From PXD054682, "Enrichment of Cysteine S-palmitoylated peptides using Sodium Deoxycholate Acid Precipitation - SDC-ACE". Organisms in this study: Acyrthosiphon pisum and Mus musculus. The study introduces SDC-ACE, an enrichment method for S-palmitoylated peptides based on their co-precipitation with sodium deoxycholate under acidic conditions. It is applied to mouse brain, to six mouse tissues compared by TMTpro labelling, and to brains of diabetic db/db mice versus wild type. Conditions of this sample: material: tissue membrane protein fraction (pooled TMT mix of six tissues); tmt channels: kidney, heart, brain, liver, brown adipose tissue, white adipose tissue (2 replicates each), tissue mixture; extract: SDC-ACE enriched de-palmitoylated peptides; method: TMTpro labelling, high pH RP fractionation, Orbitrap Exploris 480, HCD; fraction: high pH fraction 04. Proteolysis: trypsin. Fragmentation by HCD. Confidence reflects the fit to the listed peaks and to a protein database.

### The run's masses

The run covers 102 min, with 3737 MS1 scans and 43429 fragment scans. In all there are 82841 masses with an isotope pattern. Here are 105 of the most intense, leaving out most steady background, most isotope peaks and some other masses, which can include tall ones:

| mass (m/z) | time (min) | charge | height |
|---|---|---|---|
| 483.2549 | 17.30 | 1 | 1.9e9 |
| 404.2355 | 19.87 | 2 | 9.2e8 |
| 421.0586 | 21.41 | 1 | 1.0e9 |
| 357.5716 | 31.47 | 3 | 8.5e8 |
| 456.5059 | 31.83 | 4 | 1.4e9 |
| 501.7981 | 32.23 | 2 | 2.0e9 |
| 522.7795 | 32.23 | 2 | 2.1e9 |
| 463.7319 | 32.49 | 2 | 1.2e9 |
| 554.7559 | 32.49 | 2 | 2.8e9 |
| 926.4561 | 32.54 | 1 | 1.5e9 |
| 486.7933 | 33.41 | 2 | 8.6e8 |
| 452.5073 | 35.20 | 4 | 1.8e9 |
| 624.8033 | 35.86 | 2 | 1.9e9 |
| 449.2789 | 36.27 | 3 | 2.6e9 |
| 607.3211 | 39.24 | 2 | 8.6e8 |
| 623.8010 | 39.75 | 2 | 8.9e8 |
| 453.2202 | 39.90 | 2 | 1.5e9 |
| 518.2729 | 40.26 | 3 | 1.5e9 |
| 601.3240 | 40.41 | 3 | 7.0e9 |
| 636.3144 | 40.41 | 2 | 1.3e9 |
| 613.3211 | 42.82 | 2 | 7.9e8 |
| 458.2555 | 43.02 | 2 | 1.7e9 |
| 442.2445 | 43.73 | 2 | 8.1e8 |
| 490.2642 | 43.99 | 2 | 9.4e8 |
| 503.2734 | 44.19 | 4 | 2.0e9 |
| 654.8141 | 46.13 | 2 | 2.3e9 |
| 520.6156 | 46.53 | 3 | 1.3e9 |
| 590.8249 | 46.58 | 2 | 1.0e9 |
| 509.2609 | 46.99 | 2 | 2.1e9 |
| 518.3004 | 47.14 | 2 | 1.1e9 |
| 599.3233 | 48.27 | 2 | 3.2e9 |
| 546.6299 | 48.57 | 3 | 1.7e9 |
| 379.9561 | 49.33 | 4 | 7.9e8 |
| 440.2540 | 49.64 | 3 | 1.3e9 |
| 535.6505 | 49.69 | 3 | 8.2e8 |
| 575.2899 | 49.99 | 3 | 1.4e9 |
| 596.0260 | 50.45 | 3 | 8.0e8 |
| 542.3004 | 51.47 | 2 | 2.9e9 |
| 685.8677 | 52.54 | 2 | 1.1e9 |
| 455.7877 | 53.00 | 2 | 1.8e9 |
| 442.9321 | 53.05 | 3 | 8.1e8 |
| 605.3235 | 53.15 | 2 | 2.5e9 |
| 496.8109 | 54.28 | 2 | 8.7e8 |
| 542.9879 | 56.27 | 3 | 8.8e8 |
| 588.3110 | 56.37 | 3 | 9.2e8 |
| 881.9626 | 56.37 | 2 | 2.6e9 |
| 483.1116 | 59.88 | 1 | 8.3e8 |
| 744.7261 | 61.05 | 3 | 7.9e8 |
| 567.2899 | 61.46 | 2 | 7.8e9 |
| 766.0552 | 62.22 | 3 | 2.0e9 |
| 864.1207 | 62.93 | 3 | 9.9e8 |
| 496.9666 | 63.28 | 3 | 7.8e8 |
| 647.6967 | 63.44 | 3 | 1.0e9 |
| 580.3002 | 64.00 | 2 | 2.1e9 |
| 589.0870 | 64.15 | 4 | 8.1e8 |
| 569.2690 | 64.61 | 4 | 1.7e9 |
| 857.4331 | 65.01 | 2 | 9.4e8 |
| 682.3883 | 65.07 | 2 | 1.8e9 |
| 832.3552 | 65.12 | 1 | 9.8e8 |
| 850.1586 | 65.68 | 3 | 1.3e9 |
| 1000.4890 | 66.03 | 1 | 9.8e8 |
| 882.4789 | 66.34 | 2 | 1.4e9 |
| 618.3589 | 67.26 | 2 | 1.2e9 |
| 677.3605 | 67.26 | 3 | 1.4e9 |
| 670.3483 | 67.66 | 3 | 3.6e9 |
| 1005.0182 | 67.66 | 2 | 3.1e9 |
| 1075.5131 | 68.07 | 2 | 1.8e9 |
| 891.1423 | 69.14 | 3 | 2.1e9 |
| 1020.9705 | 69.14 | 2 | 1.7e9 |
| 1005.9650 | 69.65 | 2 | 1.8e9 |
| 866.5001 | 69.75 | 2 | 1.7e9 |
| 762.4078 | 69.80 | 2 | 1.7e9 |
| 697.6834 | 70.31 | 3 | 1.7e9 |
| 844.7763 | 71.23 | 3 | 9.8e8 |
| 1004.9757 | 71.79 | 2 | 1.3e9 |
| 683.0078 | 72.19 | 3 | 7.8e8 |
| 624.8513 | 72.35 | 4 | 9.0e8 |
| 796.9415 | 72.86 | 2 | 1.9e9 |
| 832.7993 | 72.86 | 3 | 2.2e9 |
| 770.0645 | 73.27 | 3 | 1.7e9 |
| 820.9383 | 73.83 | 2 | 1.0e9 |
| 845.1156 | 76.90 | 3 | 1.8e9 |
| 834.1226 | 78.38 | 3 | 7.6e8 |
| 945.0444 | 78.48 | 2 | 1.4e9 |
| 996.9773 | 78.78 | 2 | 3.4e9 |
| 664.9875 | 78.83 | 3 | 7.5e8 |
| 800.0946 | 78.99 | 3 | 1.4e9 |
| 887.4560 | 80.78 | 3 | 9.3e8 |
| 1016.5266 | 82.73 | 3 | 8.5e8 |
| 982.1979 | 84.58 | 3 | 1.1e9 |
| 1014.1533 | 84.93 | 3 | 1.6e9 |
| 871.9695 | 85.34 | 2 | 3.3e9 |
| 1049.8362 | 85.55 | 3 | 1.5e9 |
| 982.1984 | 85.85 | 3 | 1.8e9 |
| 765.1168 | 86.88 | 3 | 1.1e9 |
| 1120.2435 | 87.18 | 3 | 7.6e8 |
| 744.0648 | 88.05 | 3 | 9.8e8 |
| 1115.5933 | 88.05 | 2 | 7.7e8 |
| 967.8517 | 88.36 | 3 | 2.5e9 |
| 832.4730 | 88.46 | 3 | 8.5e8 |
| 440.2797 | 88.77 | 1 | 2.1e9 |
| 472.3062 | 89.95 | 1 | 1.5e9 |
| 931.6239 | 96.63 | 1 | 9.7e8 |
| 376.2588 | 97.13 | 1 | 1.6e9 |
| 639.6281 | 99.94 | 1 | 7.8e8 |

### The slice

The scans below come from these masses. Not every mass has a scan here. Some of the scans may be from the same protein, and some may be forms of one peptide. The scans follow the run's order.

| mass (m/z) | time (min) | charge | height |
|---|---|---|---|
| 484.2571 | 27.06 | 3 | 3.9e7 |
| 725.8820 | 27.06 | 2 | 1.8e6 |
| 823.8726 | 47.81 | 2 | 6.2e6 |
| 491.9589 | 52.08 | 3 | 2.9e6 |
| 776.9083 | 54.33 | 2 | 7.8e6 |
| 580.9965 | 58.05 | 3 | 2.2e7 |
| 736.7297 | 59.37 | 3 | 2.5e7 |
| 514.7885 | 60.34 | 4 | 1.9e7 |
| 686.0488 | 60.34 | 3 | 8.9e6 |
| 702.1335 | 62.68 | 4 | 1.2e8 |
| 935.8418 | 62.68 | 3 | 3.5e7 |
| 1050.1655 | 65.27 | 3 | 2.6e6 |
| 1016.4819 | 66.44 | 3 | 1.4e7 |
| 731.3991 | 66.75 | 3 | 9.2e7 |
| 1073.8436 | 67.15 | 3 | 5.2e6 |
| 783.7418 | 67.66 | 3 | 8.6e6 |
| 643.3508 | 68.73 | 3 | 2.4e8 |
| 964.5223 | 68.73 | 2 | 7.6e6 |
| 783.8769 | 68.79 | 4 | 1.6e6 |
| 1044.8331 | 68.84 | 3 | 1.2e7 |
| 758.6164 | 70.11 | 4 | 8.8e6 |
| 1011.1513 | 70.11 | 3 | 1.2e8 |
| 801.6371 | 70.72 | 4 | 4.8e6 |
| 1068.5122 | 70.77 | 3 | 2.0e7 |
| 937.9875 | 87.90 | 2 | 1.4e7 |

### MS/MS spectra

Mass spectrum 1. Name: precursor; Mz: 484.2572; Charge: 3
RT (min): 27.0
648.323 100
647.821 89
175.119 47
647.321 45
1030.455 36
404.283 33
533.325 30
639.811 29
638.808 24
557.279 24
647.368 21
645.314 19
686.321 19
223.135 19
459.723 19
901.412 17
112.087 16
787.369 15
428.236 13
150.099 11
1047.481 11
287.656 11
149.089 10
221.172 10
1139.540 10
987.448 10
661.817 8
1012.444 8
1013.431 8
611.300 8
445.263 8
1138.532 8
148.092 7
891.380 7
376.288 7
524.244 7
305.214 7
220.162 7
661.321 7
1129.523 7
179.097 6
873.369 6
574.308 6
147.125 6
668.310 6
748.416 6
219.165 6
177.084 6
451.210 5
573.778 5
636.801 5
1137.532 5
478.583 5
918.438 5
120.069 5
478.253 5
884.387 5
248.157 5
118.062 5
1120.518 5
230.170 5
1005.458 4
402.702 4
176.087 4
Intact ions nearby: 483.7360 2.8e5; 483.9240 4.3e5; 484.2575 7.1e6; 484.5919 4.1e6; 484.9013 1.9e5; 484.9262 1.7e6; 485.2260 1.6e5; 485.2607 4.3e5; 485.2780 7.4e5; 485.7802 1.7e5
Leading candidate: [TMTpro]-VENTEENRR
Estimated probability: 99%
Peak identities: 112.087 immonium R-17; 175.119 y1; 223.135 y3(2+); 287.656 y4(2+); 305.214 tag ion; 376.288 a1; 402.702 y6(2+); 404.283 b1; 428.236 y3-17; 445.263 y3; 451.210 y7-17(2+); 459.723 y7(2+); 478.253 p-18(3+); 478.583 p-17(3+); 524.244 y8(2+); 533.325 b2; 557.279 y4-17; 574.308 y4; 647.368 b3; 686.321 y5-17; 748.416 b4; 787.369 y6-17; 901.412 y7-17; 918.438 y7; 1030.455 y8-17; 1047.481 y8

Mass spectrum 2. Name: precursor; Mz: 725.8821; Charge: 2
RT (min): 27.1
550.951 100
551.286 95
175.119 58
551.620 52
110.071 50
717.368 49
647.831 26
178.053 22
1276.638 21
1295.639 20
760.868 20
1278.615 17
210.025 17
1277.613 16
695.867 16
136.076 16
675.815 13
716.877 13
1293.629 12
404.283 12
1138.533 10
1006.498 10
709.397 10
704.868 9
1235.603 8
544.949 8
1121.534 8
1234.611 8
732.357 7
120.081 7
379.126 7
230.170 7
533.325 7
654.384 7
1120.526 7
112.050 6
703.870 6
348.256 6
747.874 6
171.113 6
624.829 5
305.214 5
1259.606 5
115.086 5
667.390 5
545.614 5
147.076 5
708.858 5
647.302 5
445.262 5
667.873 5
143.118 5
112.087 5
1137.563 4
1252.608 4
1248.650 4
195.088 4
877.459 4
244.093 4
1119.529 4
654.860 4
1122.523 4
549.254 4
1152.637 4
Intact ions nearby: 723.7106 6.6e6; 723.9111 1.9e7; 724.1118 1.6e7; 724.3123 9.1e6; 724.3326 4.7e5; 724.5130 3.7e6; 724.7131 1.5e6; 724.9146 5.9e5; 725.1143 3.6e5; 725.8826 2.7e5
Same neutral mass as scan 1, at another charge and at about the same time. Recurring here: that scan's b1, b2, y1 and y3.
Leading candidate: [TMTpro]-VENTEENRR
Estimated probability: 99%
Peak identities: 112.087 immonium R-17; 175.119 y1; 305.214 tag ion; 404.283 b1; 445.262 y3; 533.325 b2; 716.877 p-18(2+); 717.368 p-17(2+); 877.459 b5; 1006.498 b6; 1248.650 a8; 1259.606 b8-17; 1276.638 b8

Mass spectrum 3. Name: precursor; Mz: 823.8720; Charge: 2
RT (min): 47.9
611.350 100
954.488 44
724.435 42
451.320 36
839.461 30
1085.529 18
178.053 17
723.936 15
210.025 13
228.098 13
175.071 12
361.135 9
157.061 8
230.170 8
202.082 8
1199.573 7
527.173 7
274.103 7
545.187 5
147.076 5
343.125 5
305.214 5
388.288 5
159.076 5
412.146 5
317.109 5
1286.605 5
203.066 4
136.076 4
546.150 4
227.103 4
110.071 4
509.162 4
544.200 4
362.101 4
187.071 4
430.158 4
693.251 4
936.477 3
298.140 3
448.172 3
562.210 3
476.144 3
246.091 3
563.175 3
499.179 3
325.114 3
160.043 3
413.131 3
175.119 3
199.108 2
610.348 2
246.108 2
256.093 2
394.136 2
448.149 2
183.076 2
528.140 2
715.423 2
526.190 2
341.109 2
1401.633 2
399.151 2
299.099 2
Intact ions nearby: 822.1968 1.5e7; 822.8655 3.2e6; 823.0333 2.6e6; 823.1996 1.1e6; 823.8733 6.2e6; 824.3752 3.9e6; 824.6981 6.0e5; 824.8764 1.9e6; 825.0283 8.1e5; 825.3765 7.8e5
Leading candidate: SSADSNMDDIC[Carbamidomethyl]K[TMTpro]
Estimated probability: 99%
Peak identities: 147.076 a2; 157.061 b2-18; 159.076 int. SA; 175.071 b2; 187.071 int. AD; 202.082 int. SN; 203.066 int. DS; 228.098 b3-18; 246.091 int. NM; 246.108 b3; 256.093 int. SAD-18; 274.103 int. SAD; 299.099 int. DSN-18; 305.214 tag ion; 317.109 int. DSN; 343.125 b4-18; 361.135 b4; 362.101 int. MDD; 430.158 b5-18; 448.149 int. DSNM; 448.172 b5; 451.320 y1; 476.144 int. NMDD; 544.200 b6-18; 545.187 b6-17; 562.210 b6; 611.350 y2; 693.251 b7; 724.435 y3; 839.461 y4; 936.477 y5-18; 954.488 y5; 1085.529 y6; 1199.573 y7; 1286.605 y8; 1401.633 y9

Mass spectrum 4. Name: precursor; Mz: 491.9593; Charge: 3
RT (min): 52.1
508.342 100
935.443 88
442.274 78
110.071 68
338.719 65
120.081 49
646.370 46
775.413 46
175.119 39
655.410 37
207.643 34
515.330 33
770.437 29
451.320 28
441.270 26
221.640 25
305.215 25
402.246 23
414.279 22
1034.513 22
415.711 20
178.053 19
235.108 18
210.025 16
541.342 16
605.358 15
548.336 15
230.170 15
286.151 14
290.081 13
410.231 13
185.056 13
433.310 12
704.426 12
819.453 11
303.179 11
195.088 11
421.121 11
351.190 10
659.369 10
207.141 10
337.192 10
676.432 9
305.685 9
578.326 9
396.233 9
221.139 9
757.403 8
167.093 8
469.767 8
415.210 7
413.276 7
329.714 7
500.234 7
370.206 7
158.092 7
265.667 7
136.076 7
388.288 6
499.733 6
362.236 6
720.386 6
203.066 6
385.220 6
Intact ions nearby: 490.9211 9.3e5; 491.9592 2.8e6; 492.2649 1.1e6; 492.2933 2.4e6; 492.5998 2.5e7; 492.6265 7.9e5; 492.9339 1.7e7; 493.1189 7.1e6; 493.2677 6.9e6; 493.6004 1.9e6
Leading candidate: K[TMTpro]DGVDFGK[TMTpro]
Estimated probability: 55%
Not ruled out: [TMTpro]-KDGVDFGK[TMTpro] (prob. 35%)
The doubt is over which residue is modified.
Peak identities, assuming the first: 120.081 immonium F; 265.667 b2-18(2+); 305.215 tag ion; 410.231 b5(2+); 433.310 y1-18; 451.320 y1; 508.342 y2; 548.336 b2; 605.358 b3; 655.410 y3; 676.432 a4; 704.426 b4; 770.437 y4; 819.453 b5

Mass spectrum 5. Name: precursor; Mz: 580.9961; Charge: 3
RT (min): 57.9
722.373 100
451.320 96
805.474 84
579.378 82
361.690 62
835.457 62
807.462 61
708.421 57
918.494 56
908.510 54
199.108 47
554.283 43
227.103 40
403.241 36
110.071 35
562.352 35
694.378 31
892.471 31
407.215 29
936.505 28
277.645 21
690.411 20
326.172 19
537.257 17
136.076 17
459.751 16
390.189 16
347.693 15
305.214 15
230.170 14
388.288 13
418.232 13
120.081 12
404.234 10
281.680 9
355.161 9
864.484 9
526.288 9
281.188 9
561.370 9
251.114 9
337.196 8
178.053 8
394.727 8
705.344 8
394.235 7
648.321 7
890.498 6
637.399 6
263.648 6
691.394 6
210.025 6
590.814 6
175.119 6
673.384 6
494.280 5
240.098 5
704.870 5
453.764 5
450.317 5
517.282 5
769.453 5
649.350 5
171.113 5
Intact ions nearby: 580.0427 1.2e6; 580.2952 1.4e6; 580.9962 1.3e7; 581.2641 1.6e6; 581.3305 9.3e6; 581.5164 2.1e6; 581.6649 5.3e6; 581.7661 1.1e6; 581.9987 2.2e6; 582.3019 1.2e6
Leading candidate: [Acetyl]-AHRFPALTPEQK[TMTpro]
Estimated probability: 99%
Peak identities: 110.071 immonium H; 120.081 immonium F; 171.113 int. TP-28; 199.108 int. TP; 227.103 int. PE; 251.114 b2; 277.645 b4(2+); 281.680 y2-17(2+); 305.214 tag ion; 326.172 b5(2+); 355.161 int. PEQ; 361.690 b6(2+); 390.189 b3-17; 394.235 y4-18(2+); 394.727 y4-17(2+); 403.241 y4(2+); 407.215 b3; 418.232 b7(2+); 451.320 y1; 453.764 y5(2+); 459.751 b8-18(2+); 517.282 b9(2+); 526.288 a4; 537.257 b4-17; 554.283 b4; 561.370 y2-18; 562.352 y2-17; 579.378 y2; 690.411 y3-18; 691.394 y3-17; 694.378 a6; 705.344 b6-17; 708.421 y3; 722.373 b6; 805.474 y4; 807.462 a7; 835.457 b7; 908.510 a8; 918.494 b8-18; 936.505 b8

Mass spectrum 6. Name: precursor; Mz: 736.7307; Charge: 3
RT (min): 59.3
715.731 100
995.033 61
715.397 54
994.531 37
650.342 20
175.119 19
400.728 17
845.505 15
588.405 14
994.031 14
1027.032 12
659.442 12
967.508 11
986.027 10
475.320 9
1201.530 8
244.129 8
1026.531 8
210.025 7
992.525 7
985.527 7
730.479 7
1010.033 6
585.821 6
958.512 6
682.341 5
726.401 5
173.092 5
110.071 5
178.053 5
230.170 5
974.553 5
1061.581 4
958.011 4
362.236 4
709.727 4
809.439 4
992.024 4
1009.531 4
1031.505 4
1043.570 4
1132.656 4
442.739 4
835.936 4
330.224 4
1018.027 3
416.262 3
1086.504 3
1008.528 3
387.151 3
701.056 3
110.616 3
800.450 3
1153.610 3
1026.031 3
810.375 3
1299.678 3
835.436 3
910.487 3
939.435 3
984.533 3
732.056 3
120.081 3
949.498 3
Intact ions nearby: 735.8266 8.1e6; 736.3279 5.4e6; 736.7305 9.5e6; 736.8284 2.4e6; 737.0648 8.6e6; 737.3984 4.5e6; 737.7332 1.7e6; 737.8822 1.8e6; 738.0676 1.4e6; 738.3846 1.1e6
Leading candidate: [TMTpro]-GILAADESVGTM[Oxidation]GNRLQR
Estimated probability: 99%
Peak identities: 175.119 y1; 362.236 b1; 416.262 y3; 475.320 b2; 588.405 b3; 650.342 y12-64(2+); 659.442 b4; 682.341 y12(2+); 715.397 p-64(3+); 715.731 p-64(3+) isotope; 726.401 y6-17; 730.479 b5; 845.505 b6; 974.553 b7; 984.533 y9-64; 1008.528 b17-18(2+); 1031.505 y9-17; 1043.570 b8-18; 1061.581 b8; 1299.678 y12-64

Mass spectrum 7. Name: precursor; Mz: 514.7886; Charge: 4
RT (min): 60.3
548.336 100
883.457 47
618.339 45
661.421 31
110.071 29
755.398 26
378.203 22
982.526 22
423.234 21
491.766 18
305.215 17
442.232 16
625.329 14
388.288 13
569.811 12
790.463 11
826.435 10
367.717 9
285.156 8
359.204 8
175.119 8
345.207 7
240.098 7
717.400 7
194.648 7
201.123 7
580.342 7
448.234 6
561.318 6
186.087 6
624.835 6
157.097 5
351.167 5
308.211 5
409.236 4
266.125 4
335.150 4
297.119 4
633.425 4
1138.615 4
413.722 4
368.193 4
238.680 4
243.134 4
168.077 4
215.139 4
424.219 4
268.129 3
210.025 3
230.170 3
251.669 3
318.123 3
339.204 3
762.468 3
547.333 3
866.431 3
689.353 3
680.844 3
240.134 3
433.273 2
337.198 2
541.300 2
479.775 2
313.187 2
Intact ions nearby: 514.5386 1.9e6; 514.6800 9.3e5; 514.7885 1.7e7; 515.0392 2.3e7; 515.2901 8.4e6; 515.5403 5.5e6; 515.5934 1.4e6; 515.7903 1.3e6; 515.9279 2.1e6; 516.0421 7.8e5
Leading candidate: K[TMTpro]DLEQGVVGAHGLLC[Carbamidomethyl]R
Estimated probability: 98%
Peak identities: 110.071 immonium H; 157.097 int. GV; 168.077 y2(2+); 175.119 y1; 186.087 int. QG; 215.139 int. LE-28; 243.134 int. LE; 266.125 int. GAH; 285.156 int. QGV; 305.215 tag ion; 313.187 int. GVVG; 318.123 y2-17; 335.150 y2; 378.203 y6(2+); 413.722 y7(2+); 442.232 y8(2+); 448.234 y3; 491.766 y9(2+); 541.300 y10(2+); 548.336 b2; 561.318 y4; 569.811 y11(2+); 618.339 y5; 625.329 y12-17(2+); 633.425 a3; 661.421 b3; 689.353 y13-18(2+); 755.398 y6; 762.468 a4; 790.463 b4; 826.435 y7; 866.431 y8-17; 883.457 y8; 982.526 y9; 1138.615 y11

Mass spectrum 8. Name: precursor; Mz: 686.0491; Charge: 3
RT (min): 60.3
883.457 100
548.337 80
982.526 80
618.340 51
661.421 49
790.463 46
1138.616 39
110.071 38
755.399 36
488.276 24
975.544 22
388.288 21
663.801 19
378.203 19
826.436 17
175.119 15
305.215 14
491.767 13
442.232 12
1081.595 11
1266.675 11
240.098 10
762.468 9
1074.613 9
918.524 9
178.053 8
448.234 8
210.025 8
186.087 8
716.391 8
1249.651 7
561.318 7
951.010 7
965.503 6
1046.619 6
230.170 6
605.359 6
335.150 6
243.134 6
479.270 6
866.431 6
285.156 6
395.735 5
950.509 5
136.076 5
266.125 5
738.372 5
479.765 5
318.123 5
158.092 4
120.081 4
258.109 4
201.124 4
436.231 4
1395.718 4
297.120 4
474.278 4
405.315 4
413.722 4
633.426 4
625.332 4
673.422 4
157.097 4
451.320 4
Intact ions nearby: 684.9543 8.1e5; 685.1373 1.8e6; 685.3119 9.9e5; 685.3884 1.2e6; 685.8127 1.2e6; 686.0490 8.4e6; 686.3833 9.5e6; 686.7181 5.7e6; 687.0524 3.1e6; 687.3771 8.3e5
Same neutral mass as scan 7, at another charge and at about the same time. Recurring here: scan 7's y6(2+), y7, y7(2+), y8, y8(2+), y9, y9(2+) and y11.
Leading candidate: K[TMTpro]DLEQGVVGAHGLLC[Carbamidomethyl]R
Estimated probability: 80%
Not ruled out: [TMTpro]-KDLEQGVVGAHGLLC[Carbamidomethyl]R (prob. 15%)
The doubt is over which residue is modified.
Peak identities, assuming the first: 110.071 immonium H; 157.097 int. GV; 158.092 y1-17; 175.119 y1; 186.087 int. QG; 240.098 int. EQ-18; 243.134 int. LE; 258.109 int. EQ; 266.125 int. GAH; 285.156 int. QGV; 305.215 tag ion; 318.123 y2-17; 335.150 y2; 378.203 y6(2+); 395.735 b4(2+); 405.315 a1; 413.722 y7(2+); 442.232 y8(2+); 448.234 y3; 479.270 b6-18(2+); 479.765 b6-17(2+); 488.276 b6(2+); 491.767 y9(2+); 548.337 b2; 561.318 y4; 618.340 y5; 625.332 y12-17(2+); 633.426 a3; 661.421 b3; 738.372 y6-17; 755.399 y6; 762.468 a4; 790.463 b4; 826.436 y7; 866.431 y8-17; 883.457 y8; 918.524 b5; 965.503 y9-17; 975.544 b6; 982.526 y9; 1046.619 a7; 1074.613 b7; 1081.595 y10; 1138.616 y11; 1249.651 y12-17; 1266.675 y12; 1395.718 y13

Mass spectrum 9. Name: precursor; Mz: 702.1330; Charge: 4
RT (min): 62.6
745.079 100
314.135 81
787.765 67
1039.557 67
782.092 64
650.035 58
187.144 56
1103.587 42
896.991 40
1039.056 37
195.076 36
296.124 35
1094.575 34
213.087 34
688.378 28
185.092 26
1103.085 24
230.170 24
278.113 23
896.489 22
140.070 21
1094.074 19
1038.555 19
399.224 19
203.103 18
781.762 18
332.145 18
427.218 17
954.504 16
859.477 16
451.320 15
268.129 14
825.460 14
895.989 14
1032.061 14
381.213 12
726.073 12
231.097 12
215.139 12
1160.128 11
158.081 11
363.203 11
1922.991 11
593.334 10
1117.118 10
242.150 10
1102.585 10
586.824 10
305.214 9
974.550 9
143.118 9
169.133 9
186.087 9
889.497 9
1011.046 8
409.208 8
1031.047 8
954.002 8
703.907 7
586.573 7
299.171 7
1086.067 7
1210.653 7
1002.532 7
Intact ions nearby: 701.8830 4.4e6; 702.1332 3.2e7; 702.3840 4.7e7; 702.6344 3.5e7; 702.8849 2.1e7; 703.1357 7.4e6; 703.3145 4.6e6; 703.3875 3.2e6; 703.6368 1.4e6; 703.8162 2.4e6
Leading candidate: ETTIQGLDGLSERC[Carbamidomethyl]AQYK[TMTpro]K[TMTpro]
Estimated probability: 99%
Peak identities: 203.103 a2; 213.087 b2-18; 231.097 b2; 299.171 int. IQG; 305.214 tag ion; 314.135 b3-18; 332.145 b3; 399.224 int. LDGL; 427.218 b4-18; 451.320 y1; 593.334 y9(3+); 650.035 y11(3+); 688.378 y12(3+); 726.073 y13(3+); 745.079 y14(3+); 787.765 y15(3+); 825.460 y16(3+); 889.497 y9(2+); 974.550 y11(2+); 1032.061 y12(2+); 1117.118 y14(2+)

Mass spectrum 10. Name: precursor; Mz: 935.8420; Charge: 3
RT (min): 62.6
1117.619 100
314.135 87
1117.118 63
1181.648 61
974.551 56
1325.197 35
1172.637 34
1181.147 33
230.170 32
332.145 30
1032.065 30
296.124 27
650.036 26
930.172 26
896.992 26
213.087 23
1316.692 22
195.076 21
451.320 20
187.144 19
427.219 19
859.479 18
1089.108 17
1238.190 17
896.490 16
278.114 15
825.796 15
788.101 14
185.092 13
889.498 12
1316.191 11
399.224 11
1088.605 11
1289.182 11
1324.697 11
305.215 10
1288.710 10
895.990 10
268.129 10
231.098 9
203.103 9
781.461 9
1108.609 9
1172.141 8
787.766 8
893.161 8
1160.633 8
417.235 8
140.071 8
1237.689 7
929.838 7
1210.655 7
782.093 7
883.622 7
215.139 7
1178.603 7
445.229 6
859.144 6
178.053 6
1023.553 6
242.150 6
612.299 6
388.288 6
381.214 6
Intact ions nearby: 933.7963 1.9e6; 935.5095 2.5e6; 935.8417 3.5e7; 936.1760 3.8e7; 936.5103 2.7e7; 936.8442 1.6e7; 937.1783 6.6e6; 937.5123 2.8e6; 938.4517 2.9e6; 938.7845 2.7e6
Same neutral mass as scan 9, at another charge and at about the same time. The peaks in common include that scan's b2, b3, y1, y9(2+), y11(2+), y12(2+) and y14(2+).
Leading candidate: ETTIQGLDGLSERC[Carbamidomethyl]AQYK[TMTpro]K[TMTpro]
Estimated probability: 99%
Peak identities: 187.144 int. TI-28; 203.103 a2; 213.087 b2-18; 215.139 int. TI; 231.098 b2; 242.150 int. IQ; 305.215 tag ion; 314.135 b3-18; 332.145 b3; 399.224 int. LDGL; 417.235 a4; 427.219 b4-18; 445.229 b4; 451.320 y1; 612.299 b6-18; 781.461 y7(2+); 859.144 y17(3+); 859.479 y17(3+) isotope; 883.622 y2; 889.498 y9(2+); 929.838 p-18(3+); 930.172 p-17(3+); 974.551 y11(2+); 1023.553 y12-17(2+); 1032.065 y12(2+); 1088.605 y13(2+); 1089.108 y13(2+) isotope; 1108.609 y14-17(2+); 1117.118 y14(2+); 1117.619 y14(2+) isotope; 1172.141 y15-18(2+); 1172.637 y15-17(2+); 1181.147 y15(2+); 1181.648 y15(2+) isotope; 1237.689 y16(2+); 1238.190 y16(2+) isotope

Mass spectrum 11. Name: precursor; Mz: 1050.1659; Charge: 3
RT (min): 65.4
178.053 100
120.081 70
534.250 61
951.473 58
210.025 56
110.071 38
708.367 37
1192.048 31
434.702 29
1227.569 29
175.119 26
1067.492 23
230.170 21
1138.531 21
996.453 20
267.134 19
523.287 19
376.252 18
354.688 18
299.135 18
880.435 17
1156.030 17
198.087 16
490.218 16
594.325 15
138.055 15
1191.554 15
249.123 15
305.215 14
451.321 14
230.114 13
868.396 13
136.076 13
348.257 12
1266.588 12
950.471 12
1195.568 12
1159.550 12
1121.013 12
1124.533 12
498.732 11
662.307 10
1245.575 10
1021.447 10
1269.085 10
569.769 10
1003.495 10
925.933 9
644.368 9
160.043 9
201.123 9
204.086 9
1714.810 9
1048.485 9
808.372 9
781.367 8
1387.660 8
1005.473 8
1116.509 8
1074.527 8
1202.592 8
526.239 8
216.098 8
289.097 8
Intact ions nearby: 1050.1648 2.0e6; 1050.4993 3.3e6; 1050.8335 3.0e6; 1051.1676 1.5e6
Leading candidate: [TMTpro]-AM[Oxidation]ANC[Carbamidomethyl]QAAQGQYVHTGSSGAAATQSLFT
Estimated probability: 99%
Peak identities: 110.071 immonium H; 120.081 immonium F; 136.076 immonium Y; 198.087 int. SGA-18; 216.098 int. SGA; 249.123 y2-18; 267.134 y2; 305.215 tag ion; 348.257 a1; 376.252 b1; 523.287 b2; 594.325 b3; 644.368 b4-64; 708.367 b4; 868.396 b5; 925.933 b14(2+); 996.453 b6; 1003.495 b7-64; 1048.485 b17(2+); 1067.492 b7; 1074.527 b8-64; 1138.531 b8; 1156.030 b20(2+); 1191.554 b21(2+); 1192.048 b21(2+) isotope; 1202.592 b9-64; 1266.588 b9; 1269.085 b23-17(2+)

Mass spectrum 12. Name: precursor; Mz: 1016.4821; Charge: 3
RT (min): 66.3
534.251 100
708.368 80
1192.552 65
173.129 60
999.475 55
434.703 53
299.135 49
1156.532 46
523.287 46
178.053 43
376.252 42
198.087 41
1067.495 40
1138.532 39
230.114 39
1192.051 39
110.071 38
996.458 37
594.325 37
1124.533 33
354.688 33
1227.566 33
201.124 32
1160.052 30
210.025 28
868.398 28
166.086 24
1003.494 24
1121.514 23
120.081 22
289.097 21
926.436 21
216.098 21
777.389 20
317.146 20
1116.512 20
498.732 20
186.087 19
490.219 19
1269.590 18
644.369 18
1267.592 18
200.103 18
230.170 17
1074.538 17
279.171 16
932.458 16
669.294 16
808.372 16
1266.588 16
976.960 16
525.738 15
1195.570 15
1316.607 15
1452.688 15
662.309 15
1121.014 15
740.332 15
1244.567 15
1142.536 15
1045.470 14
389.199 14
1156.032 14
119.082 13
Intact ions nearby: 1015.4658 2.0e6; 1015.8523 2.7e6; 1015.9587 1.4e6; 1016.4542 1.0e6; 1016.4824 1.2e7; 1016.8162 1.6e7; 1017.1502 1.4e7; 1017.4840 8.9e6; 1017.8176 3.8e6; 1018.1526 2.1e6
Compared with scan 11, the neutral mass is about 101.05 Da lighter. Recurring here: that scan's b3, b4, b5, b6, b7, b8, b9 and b20(2+). Shifted by that mass: scan 11's y2 to 166.086 (y1 here).
Leading candidate: [TMTpro]-AM[Oxidation]ANC[Carbamidomethyl]QAAQGQYVHTGSSGAAATQSLF
Estimated probability: 90%
Peak identities: 110.071 immonium H; 120.081 immonium F; 166.086 y1; 198.087 int. SGA-18; 200.103 int. GAA; 216.098 int. SGA; 279.171 y2; 299.135 int. TQS-18; 317.146 int. TQS; 376.252 b1; 523.287 b2; 594.325 b3; 644.369 b4-64; 708.368 b4; 868.398 b5; 932.458 b6-64; 996.458 b6; 1003.494 b7-64; 1067.495 b7; 1074.538 b8-64; 1121.514 b8-17; 1138.532 b8; 1156.032 b20(2+); 1227.566 y24(2+); 1266.588 b9; 1267.592 b9 isotope

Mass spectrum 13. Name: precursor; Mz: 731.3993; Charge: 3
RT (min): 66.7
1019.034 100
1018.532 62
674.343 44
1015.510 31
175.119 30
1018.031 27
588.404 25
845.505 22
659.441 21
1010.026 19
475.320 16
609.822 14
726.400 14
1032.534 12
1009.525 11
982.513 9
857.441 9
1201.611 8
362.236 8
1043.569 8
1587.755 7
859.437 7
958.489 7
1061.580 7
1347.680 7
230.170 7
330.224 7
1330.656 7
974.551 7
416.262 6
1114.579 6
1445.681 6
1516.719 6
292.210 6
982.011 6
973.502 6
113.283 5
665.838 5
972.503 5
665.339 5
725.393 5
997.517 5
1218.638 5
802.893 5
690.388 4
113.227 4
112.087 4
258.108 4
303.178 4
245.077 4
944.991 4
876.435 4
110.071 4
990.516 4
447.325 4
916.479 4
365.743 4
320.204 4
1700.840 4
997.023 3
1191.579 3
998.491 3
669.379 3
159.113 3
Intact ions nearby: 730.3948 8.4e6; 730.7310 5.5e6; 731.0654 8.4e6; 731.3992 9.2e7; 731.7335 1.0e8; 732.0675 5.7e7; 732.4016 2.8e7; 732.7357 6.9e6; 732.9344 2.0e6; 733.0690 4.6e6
Relative to scan 6, the neutral mass is about 15.99 Da lighter. The peaks in common include scan 6's b2, b3, b4, b6, b7, b8, y1 and y3. Moved by the same mass, divided by the ion's charge: that scan's y12(2+) to 674.343.
Leading candidate: [TMTpro]-GILAADESVGTMGNRLQR
Estimated probability: 99%
Peak identities: 112.087 immonium R-17; 175.119 y1; 245.077 int. DE; 258.108 int. AAD; 303.178 y2; 362.236 b1; 416.262 y3; 447.325 a2; 475.320 b2; 588.404 b3; 609.822 y11(2+); 659.441 b4; 665.339 y12-18(2+); 665.838 y12-18(2+) isotope; 669.379 y5-17; 674.343 y12(2+); 725.393 p-18(3+); 726.400 y6-17; 802.893 y15(2+); 845.505 b6; 857.441 y7-17; 859.437 y16(2+); 958.489 y8-17; 974.551 b7; 1015.510 y9-17; 1032.534 y9; 1043.569 b8-18; 1061.580 b8; 1114.579 y10-17; 1201.611 y11-17; 1218.638 y11; 1330.656 y12-17; 1347.680 y12; 1445.681 y13-17; 1516.719 y14-17; 1587.755 y15-17; 1700.840 y16-17

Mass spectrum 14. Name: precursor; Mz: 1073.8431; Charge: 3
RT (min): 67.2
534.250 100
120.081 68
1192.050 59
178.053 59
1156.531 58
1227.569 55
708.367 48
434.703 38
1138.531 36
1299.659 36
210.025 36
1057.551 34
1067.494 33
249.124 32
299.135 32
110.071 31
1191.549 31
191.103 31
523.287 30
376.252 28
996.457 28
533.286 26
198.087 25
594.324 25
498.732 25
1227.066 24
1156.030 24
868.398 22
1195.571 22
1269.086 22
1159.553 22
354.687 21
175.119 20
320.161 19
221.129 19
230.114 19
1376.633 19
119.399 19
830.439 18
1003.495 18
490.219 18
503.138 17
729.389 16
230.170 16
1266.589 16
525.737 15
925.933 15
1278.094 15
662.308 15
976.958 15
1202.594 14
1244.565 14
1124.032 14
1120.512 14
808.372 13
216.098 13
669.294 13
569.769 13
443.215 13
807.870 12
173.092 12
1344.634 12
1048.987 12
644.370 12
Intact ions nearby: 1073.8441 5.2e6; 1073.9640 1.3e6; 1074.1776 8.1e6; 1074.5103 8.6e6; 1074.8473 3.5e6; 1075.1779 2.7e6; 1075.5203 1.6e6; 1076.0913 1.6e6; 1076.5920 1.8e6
Relative to scan 11, this peptide measures about 71.03 Da heavier. The peaks in common include scan 11's b5, b6, b7, b8, b9, b14(2+), b20(2+) and b21(2+).
Leading candidate: [TMTpro]-AM[Oxidation]ANC[Carbamidomethyl]QAAQGQYVHTGSSGAAATQSLFTA
Estimated probability: 99%
Peak identities: 110.071 immonium H; 120.081 immonium F; 173.092 y2-18; 191.103 y2; 198.087 int. SGA-18; 216.098 int. SGA; 320.161 y3-18; 376.252 b1; 523.287 b2; 594.324 b3; 644.370 b4-64; 708.367 b4; 868.398 b5; 925.933 b14(2+); 996.457 b6; 1003.495 b7-64; 1067.494 b7; 1120.512 b19(2+); 1138.531 b8; 1156.030 b20(2+); 1156.531 b20(2+) isotope; 1191.549 b21(2+); 1192.050 b21(2+) isotope; 1202.594 b9-64; 1227.066 b22(2+); 1227.569 b22(2+) isotope; 1266.589 b9; 1269.086 b23-17(2+); 1376.633 b25-17(2+)

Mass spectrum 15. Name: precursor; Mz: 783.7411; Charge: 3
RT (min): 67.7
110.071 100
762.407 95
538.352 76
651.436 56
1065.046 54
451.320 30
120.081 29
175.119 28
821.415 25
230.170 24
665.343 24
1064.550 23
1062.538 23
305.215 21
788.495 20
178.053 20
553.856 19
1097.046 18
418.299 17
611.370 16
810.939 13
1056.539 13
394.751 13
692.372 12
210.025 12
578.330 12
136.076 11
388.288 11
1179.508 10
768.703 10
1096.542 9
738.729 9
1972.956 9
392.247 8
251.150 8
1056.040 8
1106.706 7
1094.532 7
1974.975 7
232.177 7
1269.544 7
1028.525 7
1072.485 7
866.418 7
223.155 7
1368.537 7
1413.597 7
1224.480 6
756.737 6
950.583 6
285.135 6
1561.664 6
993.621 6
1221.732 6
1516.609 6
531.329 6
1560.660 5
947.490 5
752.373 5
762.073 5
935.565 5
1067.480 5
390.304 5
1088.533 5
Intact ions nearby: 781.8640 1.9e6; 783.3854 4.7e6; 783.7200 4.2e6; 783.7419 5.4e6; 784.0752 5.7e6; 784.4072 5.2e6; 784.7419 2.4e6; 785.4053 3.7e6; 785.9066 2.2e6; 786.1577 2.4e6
Leading candidate: [TMTpro]-SSADSNM[Oxidation]DDIC[Carbamidomethyl]K[TMTpro]LLR
Estimated probability: 90%
Peak identities: 175.119 y1; 305.215 tag ion; 392.247 b1; 553.856 y6(2+); 611.370 y7(2+); 665.343 b4; 752.373 b5; 762.407 p-64(3+); 866.418 b6; 993.621 y5; 1106.706 y6; 1179.508 b9-64; 1221.732 y7; 1516.609 b11

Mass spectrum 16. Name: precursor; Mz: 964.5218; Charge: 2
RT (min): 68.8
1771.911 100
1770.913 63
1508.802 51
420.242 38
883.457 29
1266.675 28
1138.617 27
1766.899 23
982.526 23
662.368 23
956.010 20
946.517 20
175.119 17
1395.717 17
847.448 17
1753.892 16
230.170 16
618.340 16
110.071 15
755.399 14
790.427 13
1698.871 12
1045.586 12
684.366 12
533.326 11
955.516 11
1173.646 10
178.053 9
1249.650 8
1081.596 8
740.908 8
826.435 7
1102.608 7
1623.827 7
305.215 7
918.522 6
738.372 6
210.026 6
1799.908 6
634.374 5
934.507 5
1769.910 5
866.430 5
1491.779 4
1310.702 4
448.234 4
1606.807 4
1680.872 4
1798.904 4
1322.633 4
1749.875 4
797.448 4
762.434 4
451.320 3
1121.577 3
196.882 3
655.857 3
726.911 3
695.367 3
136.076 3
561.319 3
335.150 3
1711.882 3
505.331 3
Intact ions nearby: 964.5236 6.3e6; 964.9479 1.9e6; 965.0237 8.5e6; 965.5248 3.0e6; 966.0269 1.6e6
Relative to scan 7, the neutral mass is about 128.10 Da lighter. Recurring here: that scan's y3, y4, y5, y6, y7, y8, y9 and y11. Shifted by that mass: scan 7's b2 to 420.242 (b1 here), b3 to 533.326 (b2 here), b4 to 662.368 (b3 here).
Leading candidate: [TMTpro]-DLEQGVVGAHGLLC[Carbamidomethyl]R
Estimated probability: 99%
Peak identities: 110.071 immonium H; 175.119 y1; 305.215 tag ion; 335.150 y2; 420.242 b1; 448.234 y3; 505.331 a2; 533.326 b2; 561.319 y4; 618.340 y5; 634.374 a3; 655.857 b10(2+); 662.368 b3; 684.366 b11(2+); 738.372 y6-17; 740.908 b12(2+); 755.399 y6; 762.434 a4; 790.427 b4; 797.448 b13(2+); 826.435 y7; 847.448 b5; 866.430 y8-17; 883.457 y8; 918.522 a6; 946.517 b6; 955.516 p-18(2+); 956.010 p-17(2+); 982.526 y9; 1045.586 b7; 1081.596 y10; 1102.608 b8; 1138.617 y11; 1173.646 b9; 1249.650 y12-17; 1266.675 y12; 1310.702 b10; 1395.717 y13; 1491.779 y14-17; 1508.802 y14

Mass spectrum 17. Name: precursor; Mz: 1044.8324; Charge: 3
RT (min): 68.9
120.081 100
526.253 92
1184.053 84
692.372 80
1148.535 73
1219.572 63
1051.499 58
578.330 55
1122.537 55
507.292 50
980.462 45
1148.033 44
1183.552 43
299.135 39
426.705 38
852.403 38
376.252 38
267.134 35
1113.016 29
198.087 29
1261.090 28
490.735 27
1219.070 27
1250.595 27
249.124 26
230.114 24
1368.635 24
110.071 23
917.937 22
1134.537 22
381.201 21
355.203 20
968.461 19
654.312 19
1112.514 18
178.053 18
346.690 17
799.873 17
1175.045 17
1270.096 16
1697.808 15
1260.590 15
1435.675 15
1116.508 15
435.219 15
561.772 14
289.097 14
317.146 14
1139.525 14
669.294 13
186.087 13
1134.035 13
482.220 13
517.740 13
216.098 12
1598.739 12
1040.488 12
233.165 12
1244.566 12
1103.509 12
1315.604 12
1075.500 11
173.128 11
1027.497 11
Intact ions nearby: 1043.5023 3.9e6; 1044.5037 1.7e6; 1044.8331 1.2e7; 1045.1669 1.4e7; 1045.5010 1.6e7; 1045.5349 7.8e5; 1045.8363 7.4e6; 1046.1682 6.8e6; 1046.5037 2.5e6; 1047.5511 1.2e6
Against scan 11, this peptide measures about 16.00 Da lighter. Shared peaks include that scan's b1 and y2. Shifted by that mass: scan 11's b2 to 507.292, b3 to 578.330, b4 to 692.372, b5 to 852.403, b6 to 980.462.
Leading candidate: [TMTpro]-AMANC[Carbamidomethyl]QAAQGQYVHTGSSGAAATQSLFT
Estimated probability: 99%
Peak identities: 110.071 immonium H; 120.081 immonium F; 186.087 int. AN; 198.087 int. QS-18; 216.098 int. QS; 230.114 int. TQ; 249.124 y2-18; 267.134 y2; 289.097 int. C[Carbamidomethyl]Q; 299.135 int. TQS-18; 317.146 int. TQS; 376.252 b1; 507.292 b2; 578.330 b3; 692.372 b4; 852.403 b5; 917.937 b14(2+); 968.461 b15(2+); 980.462 b6; 1040.488 b17(2+); 1051.499 b7; 1103.509 b19-18(2+); 1112.514 b19(2+); 1113.016 b19(2+) isotope; 1122.537 b8; 1139.525 b20-17(2+); 1148.033 b20(2+); 1148.535 b20(2+) isotope; 1175.045 b21-17(2+); 1183.552 b21(2+); 1184.053 b21(2+) isotope; 1219.070 b22(2+); 1219.572 b22(2+) isotope; 1250.595 b9; 1260.590 b23-18(2+); 1261.090 b23-17(2+); 1368.635 b25-17(2+); 1435.675 b11; 1598.739 b12; 1697.808 b13

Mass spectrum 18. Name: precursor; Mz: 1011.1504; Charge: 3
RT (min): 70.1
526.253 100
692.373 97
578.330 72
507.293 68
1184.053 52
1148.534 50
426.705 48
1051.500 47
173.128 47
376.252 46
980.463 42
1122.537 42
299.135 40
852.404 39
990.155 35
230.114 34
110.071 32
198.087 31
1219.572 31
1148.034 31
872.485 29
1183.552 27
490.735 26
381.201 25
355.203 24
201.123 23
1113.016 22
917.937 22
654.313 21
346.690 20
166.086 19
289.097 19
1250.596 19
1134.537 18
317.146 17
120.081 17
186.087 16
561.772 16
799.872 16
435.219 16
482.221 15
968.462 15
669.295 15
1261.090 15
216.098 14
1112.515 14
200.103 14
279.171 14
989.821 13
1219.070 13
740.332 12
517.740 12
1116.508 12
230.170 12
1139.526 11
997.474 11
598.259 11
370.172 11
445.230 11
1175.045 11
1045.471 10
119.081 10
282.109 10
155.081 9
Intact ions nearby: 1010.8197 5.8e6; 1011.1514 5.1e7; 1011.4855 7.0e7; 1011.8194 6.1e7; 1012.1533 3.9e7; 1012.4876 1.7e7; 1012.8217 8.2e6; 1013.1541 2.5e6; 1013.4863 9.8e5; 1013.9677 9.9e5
Compared with scan 12, this peptide measures about 16.00 Da lighter. The peaks in common include that scan's b1, y1 and y2. Moved by the same mass: that scan's b2 to 507.293, b3 to 578.330, b4 to 692.373, b5 to 852.404, b6 to 980.463.
Leading candidate: [TMTpro]-AMANC[Carbamidomethyl]QAAQGQYVHTGSSGAAATQSLF
Estimated probability: 99%
Peak identities: 110.071 immonium H; 120.081 immonium F; 166.086 y1; 173.128 int. SL-28; 186.087 int. AN; 198.087 int. QS-18; 200.103 int. QA; 201.123 int. SL; 216.098 int. QS; 230.114 int. TQ; 279.171 y2; 289.097 int. C[Carbamidomethyl]Q; 299.135 int. TQS-18; 317.146 int. TQS; 376.252 b1; 507.293 b2; 578.330 b3; 692.373 b4; 852.404 b5; 917.937 b14(2+); 968.462 b15(2+); 980.463 b6; 1051.500 b7; 1112.515 b19(2+); 1113.016 b19(2+) isotope; 1122.537 b8; 1139.526 b20-17(2+); 1148.034 b20(2+); 1148.534 b20(2+) isotope; 1175.045 b21-17(2+); 1183.552 b21(2+); 1184.053 b21(2+) isotope; 1219.070 b22(2+); 1219.572 b22(2+) isotope; 1250.596 b9; 1261.090 b23-17(2+)

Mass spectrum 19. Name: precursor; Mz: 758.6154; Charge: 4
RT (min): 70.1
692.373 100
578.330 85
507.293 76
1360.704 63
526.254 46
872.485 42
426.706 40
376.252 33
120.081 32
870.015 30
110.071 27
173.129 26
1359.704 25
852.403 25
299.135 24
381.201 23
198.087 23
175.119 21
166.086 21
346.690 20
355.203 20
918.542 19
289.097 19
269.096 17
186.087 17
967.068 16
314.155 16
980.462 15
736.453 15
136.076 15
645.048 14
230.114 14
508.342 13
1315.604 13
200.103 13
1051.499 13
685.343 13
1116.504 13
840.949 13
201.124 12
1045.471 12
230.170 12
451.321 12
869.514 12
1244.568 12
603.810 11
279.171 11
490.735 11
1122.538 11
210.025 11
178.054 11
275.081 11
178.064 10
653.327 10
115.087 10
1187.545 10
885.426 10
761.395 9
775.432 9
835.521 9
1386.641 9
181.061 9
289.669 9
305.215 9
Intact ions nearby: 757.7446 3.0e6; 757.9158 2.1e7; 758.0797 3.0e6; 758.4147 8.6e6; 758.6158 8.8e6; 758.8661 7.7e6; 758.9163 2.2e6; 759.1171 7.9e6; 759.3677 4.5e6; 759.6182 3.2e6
The same neutral mass as scan 18, at another charge and at about the same time. Shared peaks include scan 18's b3, b4, b5, b6, b7, b8, y1 and y2.
Leading candidate: [TMTpro]-AMANC[Carbamidomethyl]QAAQGQYVHTGSSGAAATQSLF
Estimated probability: 90%
Peak identities: 110.071 immonium H; 120.081 immonium F; 136.076 immonium Y; 166.086 y1; 200.103 int. GAA; 279.171 y2; 305.215 tag ion; 376.252 b1; 507.293 b2; 578.330 b3; 692.373 b4; 852.403 b5; 980.462 b6; 1051.499 b7; 1122.538 b8

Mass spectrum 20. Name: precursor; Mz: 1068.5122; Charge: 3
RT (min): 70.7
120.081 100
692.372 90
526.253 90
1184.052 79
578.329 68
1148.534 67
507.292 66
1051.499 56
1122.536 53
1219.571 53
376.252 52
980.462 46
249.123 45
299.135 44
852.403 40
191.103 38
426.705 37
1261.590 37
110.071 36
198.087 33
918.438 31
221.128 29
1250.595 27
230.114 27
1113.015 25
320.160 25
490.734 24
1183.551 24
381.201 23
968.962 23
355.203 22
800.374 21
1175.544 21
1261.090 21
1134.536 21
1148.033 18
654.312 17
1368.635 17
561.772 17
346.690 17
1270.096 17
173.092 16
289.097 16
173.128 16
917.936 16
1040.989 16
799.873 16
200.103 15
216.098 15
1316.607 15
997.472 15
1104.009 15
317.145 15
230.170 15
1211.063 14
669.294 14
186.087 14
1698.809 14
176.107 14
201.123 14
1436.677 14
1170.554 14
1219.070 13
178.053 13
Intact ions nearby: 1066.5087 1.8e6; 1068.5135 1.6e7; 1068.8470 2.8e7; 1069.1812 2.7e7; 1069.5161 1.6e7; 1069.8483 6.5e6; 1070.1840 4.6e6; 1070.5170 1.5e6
Against scan 14, this peptide measures about 15.99 Da lighter. Shared peaks include scan 14's b1 and y2. Moved by the same mass: scan 14's b2 to 507.292, b3 to 578.329, b4 to 692.372, b5 to 852.403, b6 to 980.462.
Leading candidate: [TMTpro]-AMANC[Carbamidomethyl]QAAQGQYVHTGSSGAAATQSLFTA
Estimated probability: 99%
Peak identities: 110.071 immonium H; 120.081 immonium F; 173.092 y2-18; 173.128 int. SL-28; 186.087 int. AN; 191.103 y2; 198.087 int. QS-18; 200.103 int. QA; 201.123 int. SL; 216.098 int. QS; 221.128 int. FT-28; 230.114 int. TQ; 249.123 int. FT; 289.097 int. C[Carbamidomethyl]Q; 299.135 int. TQS-18; 317.145 int. TQS; 320.160 y3-18; 376.252 b1; 507.292 b2; 578.329 b3; 692.372 b4; 852.403 b5; 917.936 b14(2+); 918.438 b14(2+) isotope; 968.962 y20-17(2+); 980.462 b6; 1051.499 b7; 1104.009 b19-17(2+); 1122.536 b8; 1148.033 b20(2+); 1183.551 b21(2+); 1219.070 b22(2+); 1250.595 b9; 1261.090 b23-17(2+); 1261.590 b23-17(2+) isotope; 1368.635 b25-17(2+)

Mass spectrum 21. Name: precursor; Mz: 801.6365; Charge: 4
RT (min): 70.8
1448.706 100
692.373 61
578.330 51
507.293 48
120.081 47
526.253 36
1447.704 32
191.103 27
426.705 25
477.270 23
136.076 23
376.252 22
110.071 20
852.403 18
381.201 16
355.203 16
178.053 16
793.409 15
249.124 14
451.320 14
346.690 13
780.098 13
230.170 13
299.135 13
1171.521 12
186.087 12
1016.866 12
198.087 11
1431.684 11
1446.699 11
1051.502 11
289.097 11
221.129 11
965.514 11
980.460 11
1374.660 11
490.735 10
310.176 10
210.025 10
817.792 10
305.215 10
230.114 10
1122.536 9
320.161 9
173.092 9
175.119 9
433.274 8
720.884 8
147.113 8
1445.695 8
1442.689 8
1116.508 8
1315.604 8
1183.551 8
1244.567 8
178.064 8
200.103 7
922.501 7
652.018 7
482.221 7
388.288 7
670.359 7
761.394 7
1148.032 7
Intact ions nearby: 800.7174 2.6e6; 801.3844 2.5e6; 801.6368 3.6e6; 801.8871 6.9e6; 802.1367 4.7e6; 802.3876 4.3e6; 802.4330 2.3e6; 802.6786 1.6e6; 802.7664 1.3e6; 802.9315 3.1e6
Same neutral mass as scan 20, in a different charge state and at about the same time. Recurring here: scan 20's b4, b5, b6, b7, b8, b20(2+), b21(2+) and y2.
Leading candidate: [TMTpro]-AMANC[Carbamidomethyl]QAAQGQYVHTGSSGAAATQSLFTA
Estimated probability: 90%
Peak identities: 110.071 immonium H; 120.081 immonium F; 136.076 immonium Y; 173.092 y2-18; 191.103 y2; 200.103 int. GAA; 305.215 tag ion; 320.161 y3-18; 376.252 b1; 507.293 b2; 578.330 b3; 692.373 b4; 852.403 b5; 980.460 b6; 1051.502 b7; 1122.536 b8; 1148.032 b20(2+); 1183.551 b21(2+)

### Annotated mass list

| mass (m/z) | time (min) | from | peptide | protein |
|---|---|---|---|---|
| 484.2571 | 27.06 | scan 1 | [TMTpro]-VENTEENRR | Aldob (or a close relative) |
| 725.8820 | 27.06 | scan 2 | [TMTpro]-VENTEENRR | Aldob (or a close relative) |
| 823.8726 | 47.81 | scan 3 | SSADSNMDDIC[Carbamidomethyl]K[TMTpro] | Washc5 |
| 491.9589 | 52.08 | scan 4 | K[TMTpro]DGVDFGK[TMTpro] (site uncertain) | Aldob |
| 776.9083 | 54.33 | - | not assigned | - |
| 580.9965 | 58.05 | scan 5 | [Acetyl]-AHRFPALTPEQK[TMTpro] | Aldob |
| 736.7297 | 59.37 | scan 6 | [TMTpro]-GILAADESVGTM[Oxidation]GNRLQR | Aldob |
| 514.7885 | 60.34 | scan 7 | K[TMTpro]DLEQGVVGAHGLLC[Carbamidomethyl]R | Grhpr |
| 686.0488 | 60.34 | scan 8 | K[TMTpro]DLEQGVVGAHGLLC[Carbamidomethyl]R (site uncertain) | Grhpr |
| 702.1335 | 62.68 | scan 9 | ETTIQGLDGLSERC[Carbamidomethyl]AQYK[TMTpro]K[TMTpro] | Aldob |
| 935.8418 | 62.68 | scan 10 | ETTIQGLDGLSERC[Carbamidomethyl]AQYK[TMTpro]K[TMTpro] | Aldob |
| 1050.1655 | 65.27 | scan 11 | [TMTpro]-AM[Oxidation]ANC[Carbamidomethyl]QAAQGQYVHTGSSGAAATQSLFT | Aldob |
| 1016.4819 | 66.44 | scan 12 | [TMTpro]-AM[Oxidation]ANC[Carbamidomethyl]QAAQGQYVHTGSSGAAATQSLF | Aldob |
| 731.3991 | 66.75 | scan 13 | [TMTpro]-GILAADESVGTMGNRLQR | Aldob |
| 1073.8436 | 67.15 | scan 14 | [TMTpro]-AM[Oxidation]ANC[Carbamidomethyl]QAAQGQYVHTGSSGAAATQSLFTA | Aldob |
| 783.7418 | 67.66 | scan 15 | [TMTpro]-SSADSNM[Oxidation]DDIC[Carbamidomethyl]K[TMTpro]LLR | Washc5 |
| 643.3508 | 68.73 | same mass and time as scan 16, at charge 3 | [TMTpro]-DLEQGVVGAHGLLC[Carbamidomethyl]R | Grhpr |
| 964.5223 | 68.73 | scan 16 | [TMTpro]-DLEQGVVGAHGLLC[Carbamidomethyl]R | Grhpr |
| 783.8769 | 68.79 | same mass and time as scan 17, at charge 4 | [TMTpro]-AMANC[Carbamidomethyl]QAAQGQYVHTGSSGAAATQSLFT | Aldob |
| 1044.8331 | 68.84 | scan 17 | [TMTpro]-AMANC[Carbamidomethyl]QAAQGQYVHTGSSGAAATQSLFT | Aldob |
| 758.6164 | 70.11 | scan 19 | [TMTpro]-AMANC[Carbamidomethyl]QAAQGQYVHTGSSGAAATQSLF | Aldob |
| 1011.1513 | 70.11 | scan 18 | [TMTpro]-AMANC[Carbamidomethyl]QAAQGQYVHTGSSGAAATQSLF | Aldob |
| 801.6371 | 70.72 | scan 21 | [TMTpro]-AMANC[Carbamidomethyl]QAAQGQYVHTGSSGAAATQSLFTA | Aldob |
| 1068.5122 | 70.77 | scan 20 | [TMTpro]-AMANC[Carbamidomethyl]QAAQGQYVHTGSSGAAATQSLFTA | Aldob |
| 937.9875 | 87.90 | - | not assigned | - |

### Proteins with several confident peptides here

- Scans 1, 2, 4, 5, 6, 9, 10, 11, 12, 13, 14, 17, 18, 19, 20 and 21: 8 peptides of Fructose-bisphosphate aldolase B (Aldob, Q91Y97). These scans cover residues 2-13, 29-46, 49-57, 122-147 and 332-360 of its 364 residues. 1 of the peptides could also come from a close relative.
- Scans 3 and 15: 2 peptides of WASH complex subunit 5 (Washc5, Q8C2E7). These scans cover residues 177-191 of its 1159 residues.
- Scans 7, 8 and 16: 2 peptides of Glyoxylate reductase/hydroxypyruvate reductase (Grhpr, Q91Z53). These scans cover residues 43-58 of its 328 residues.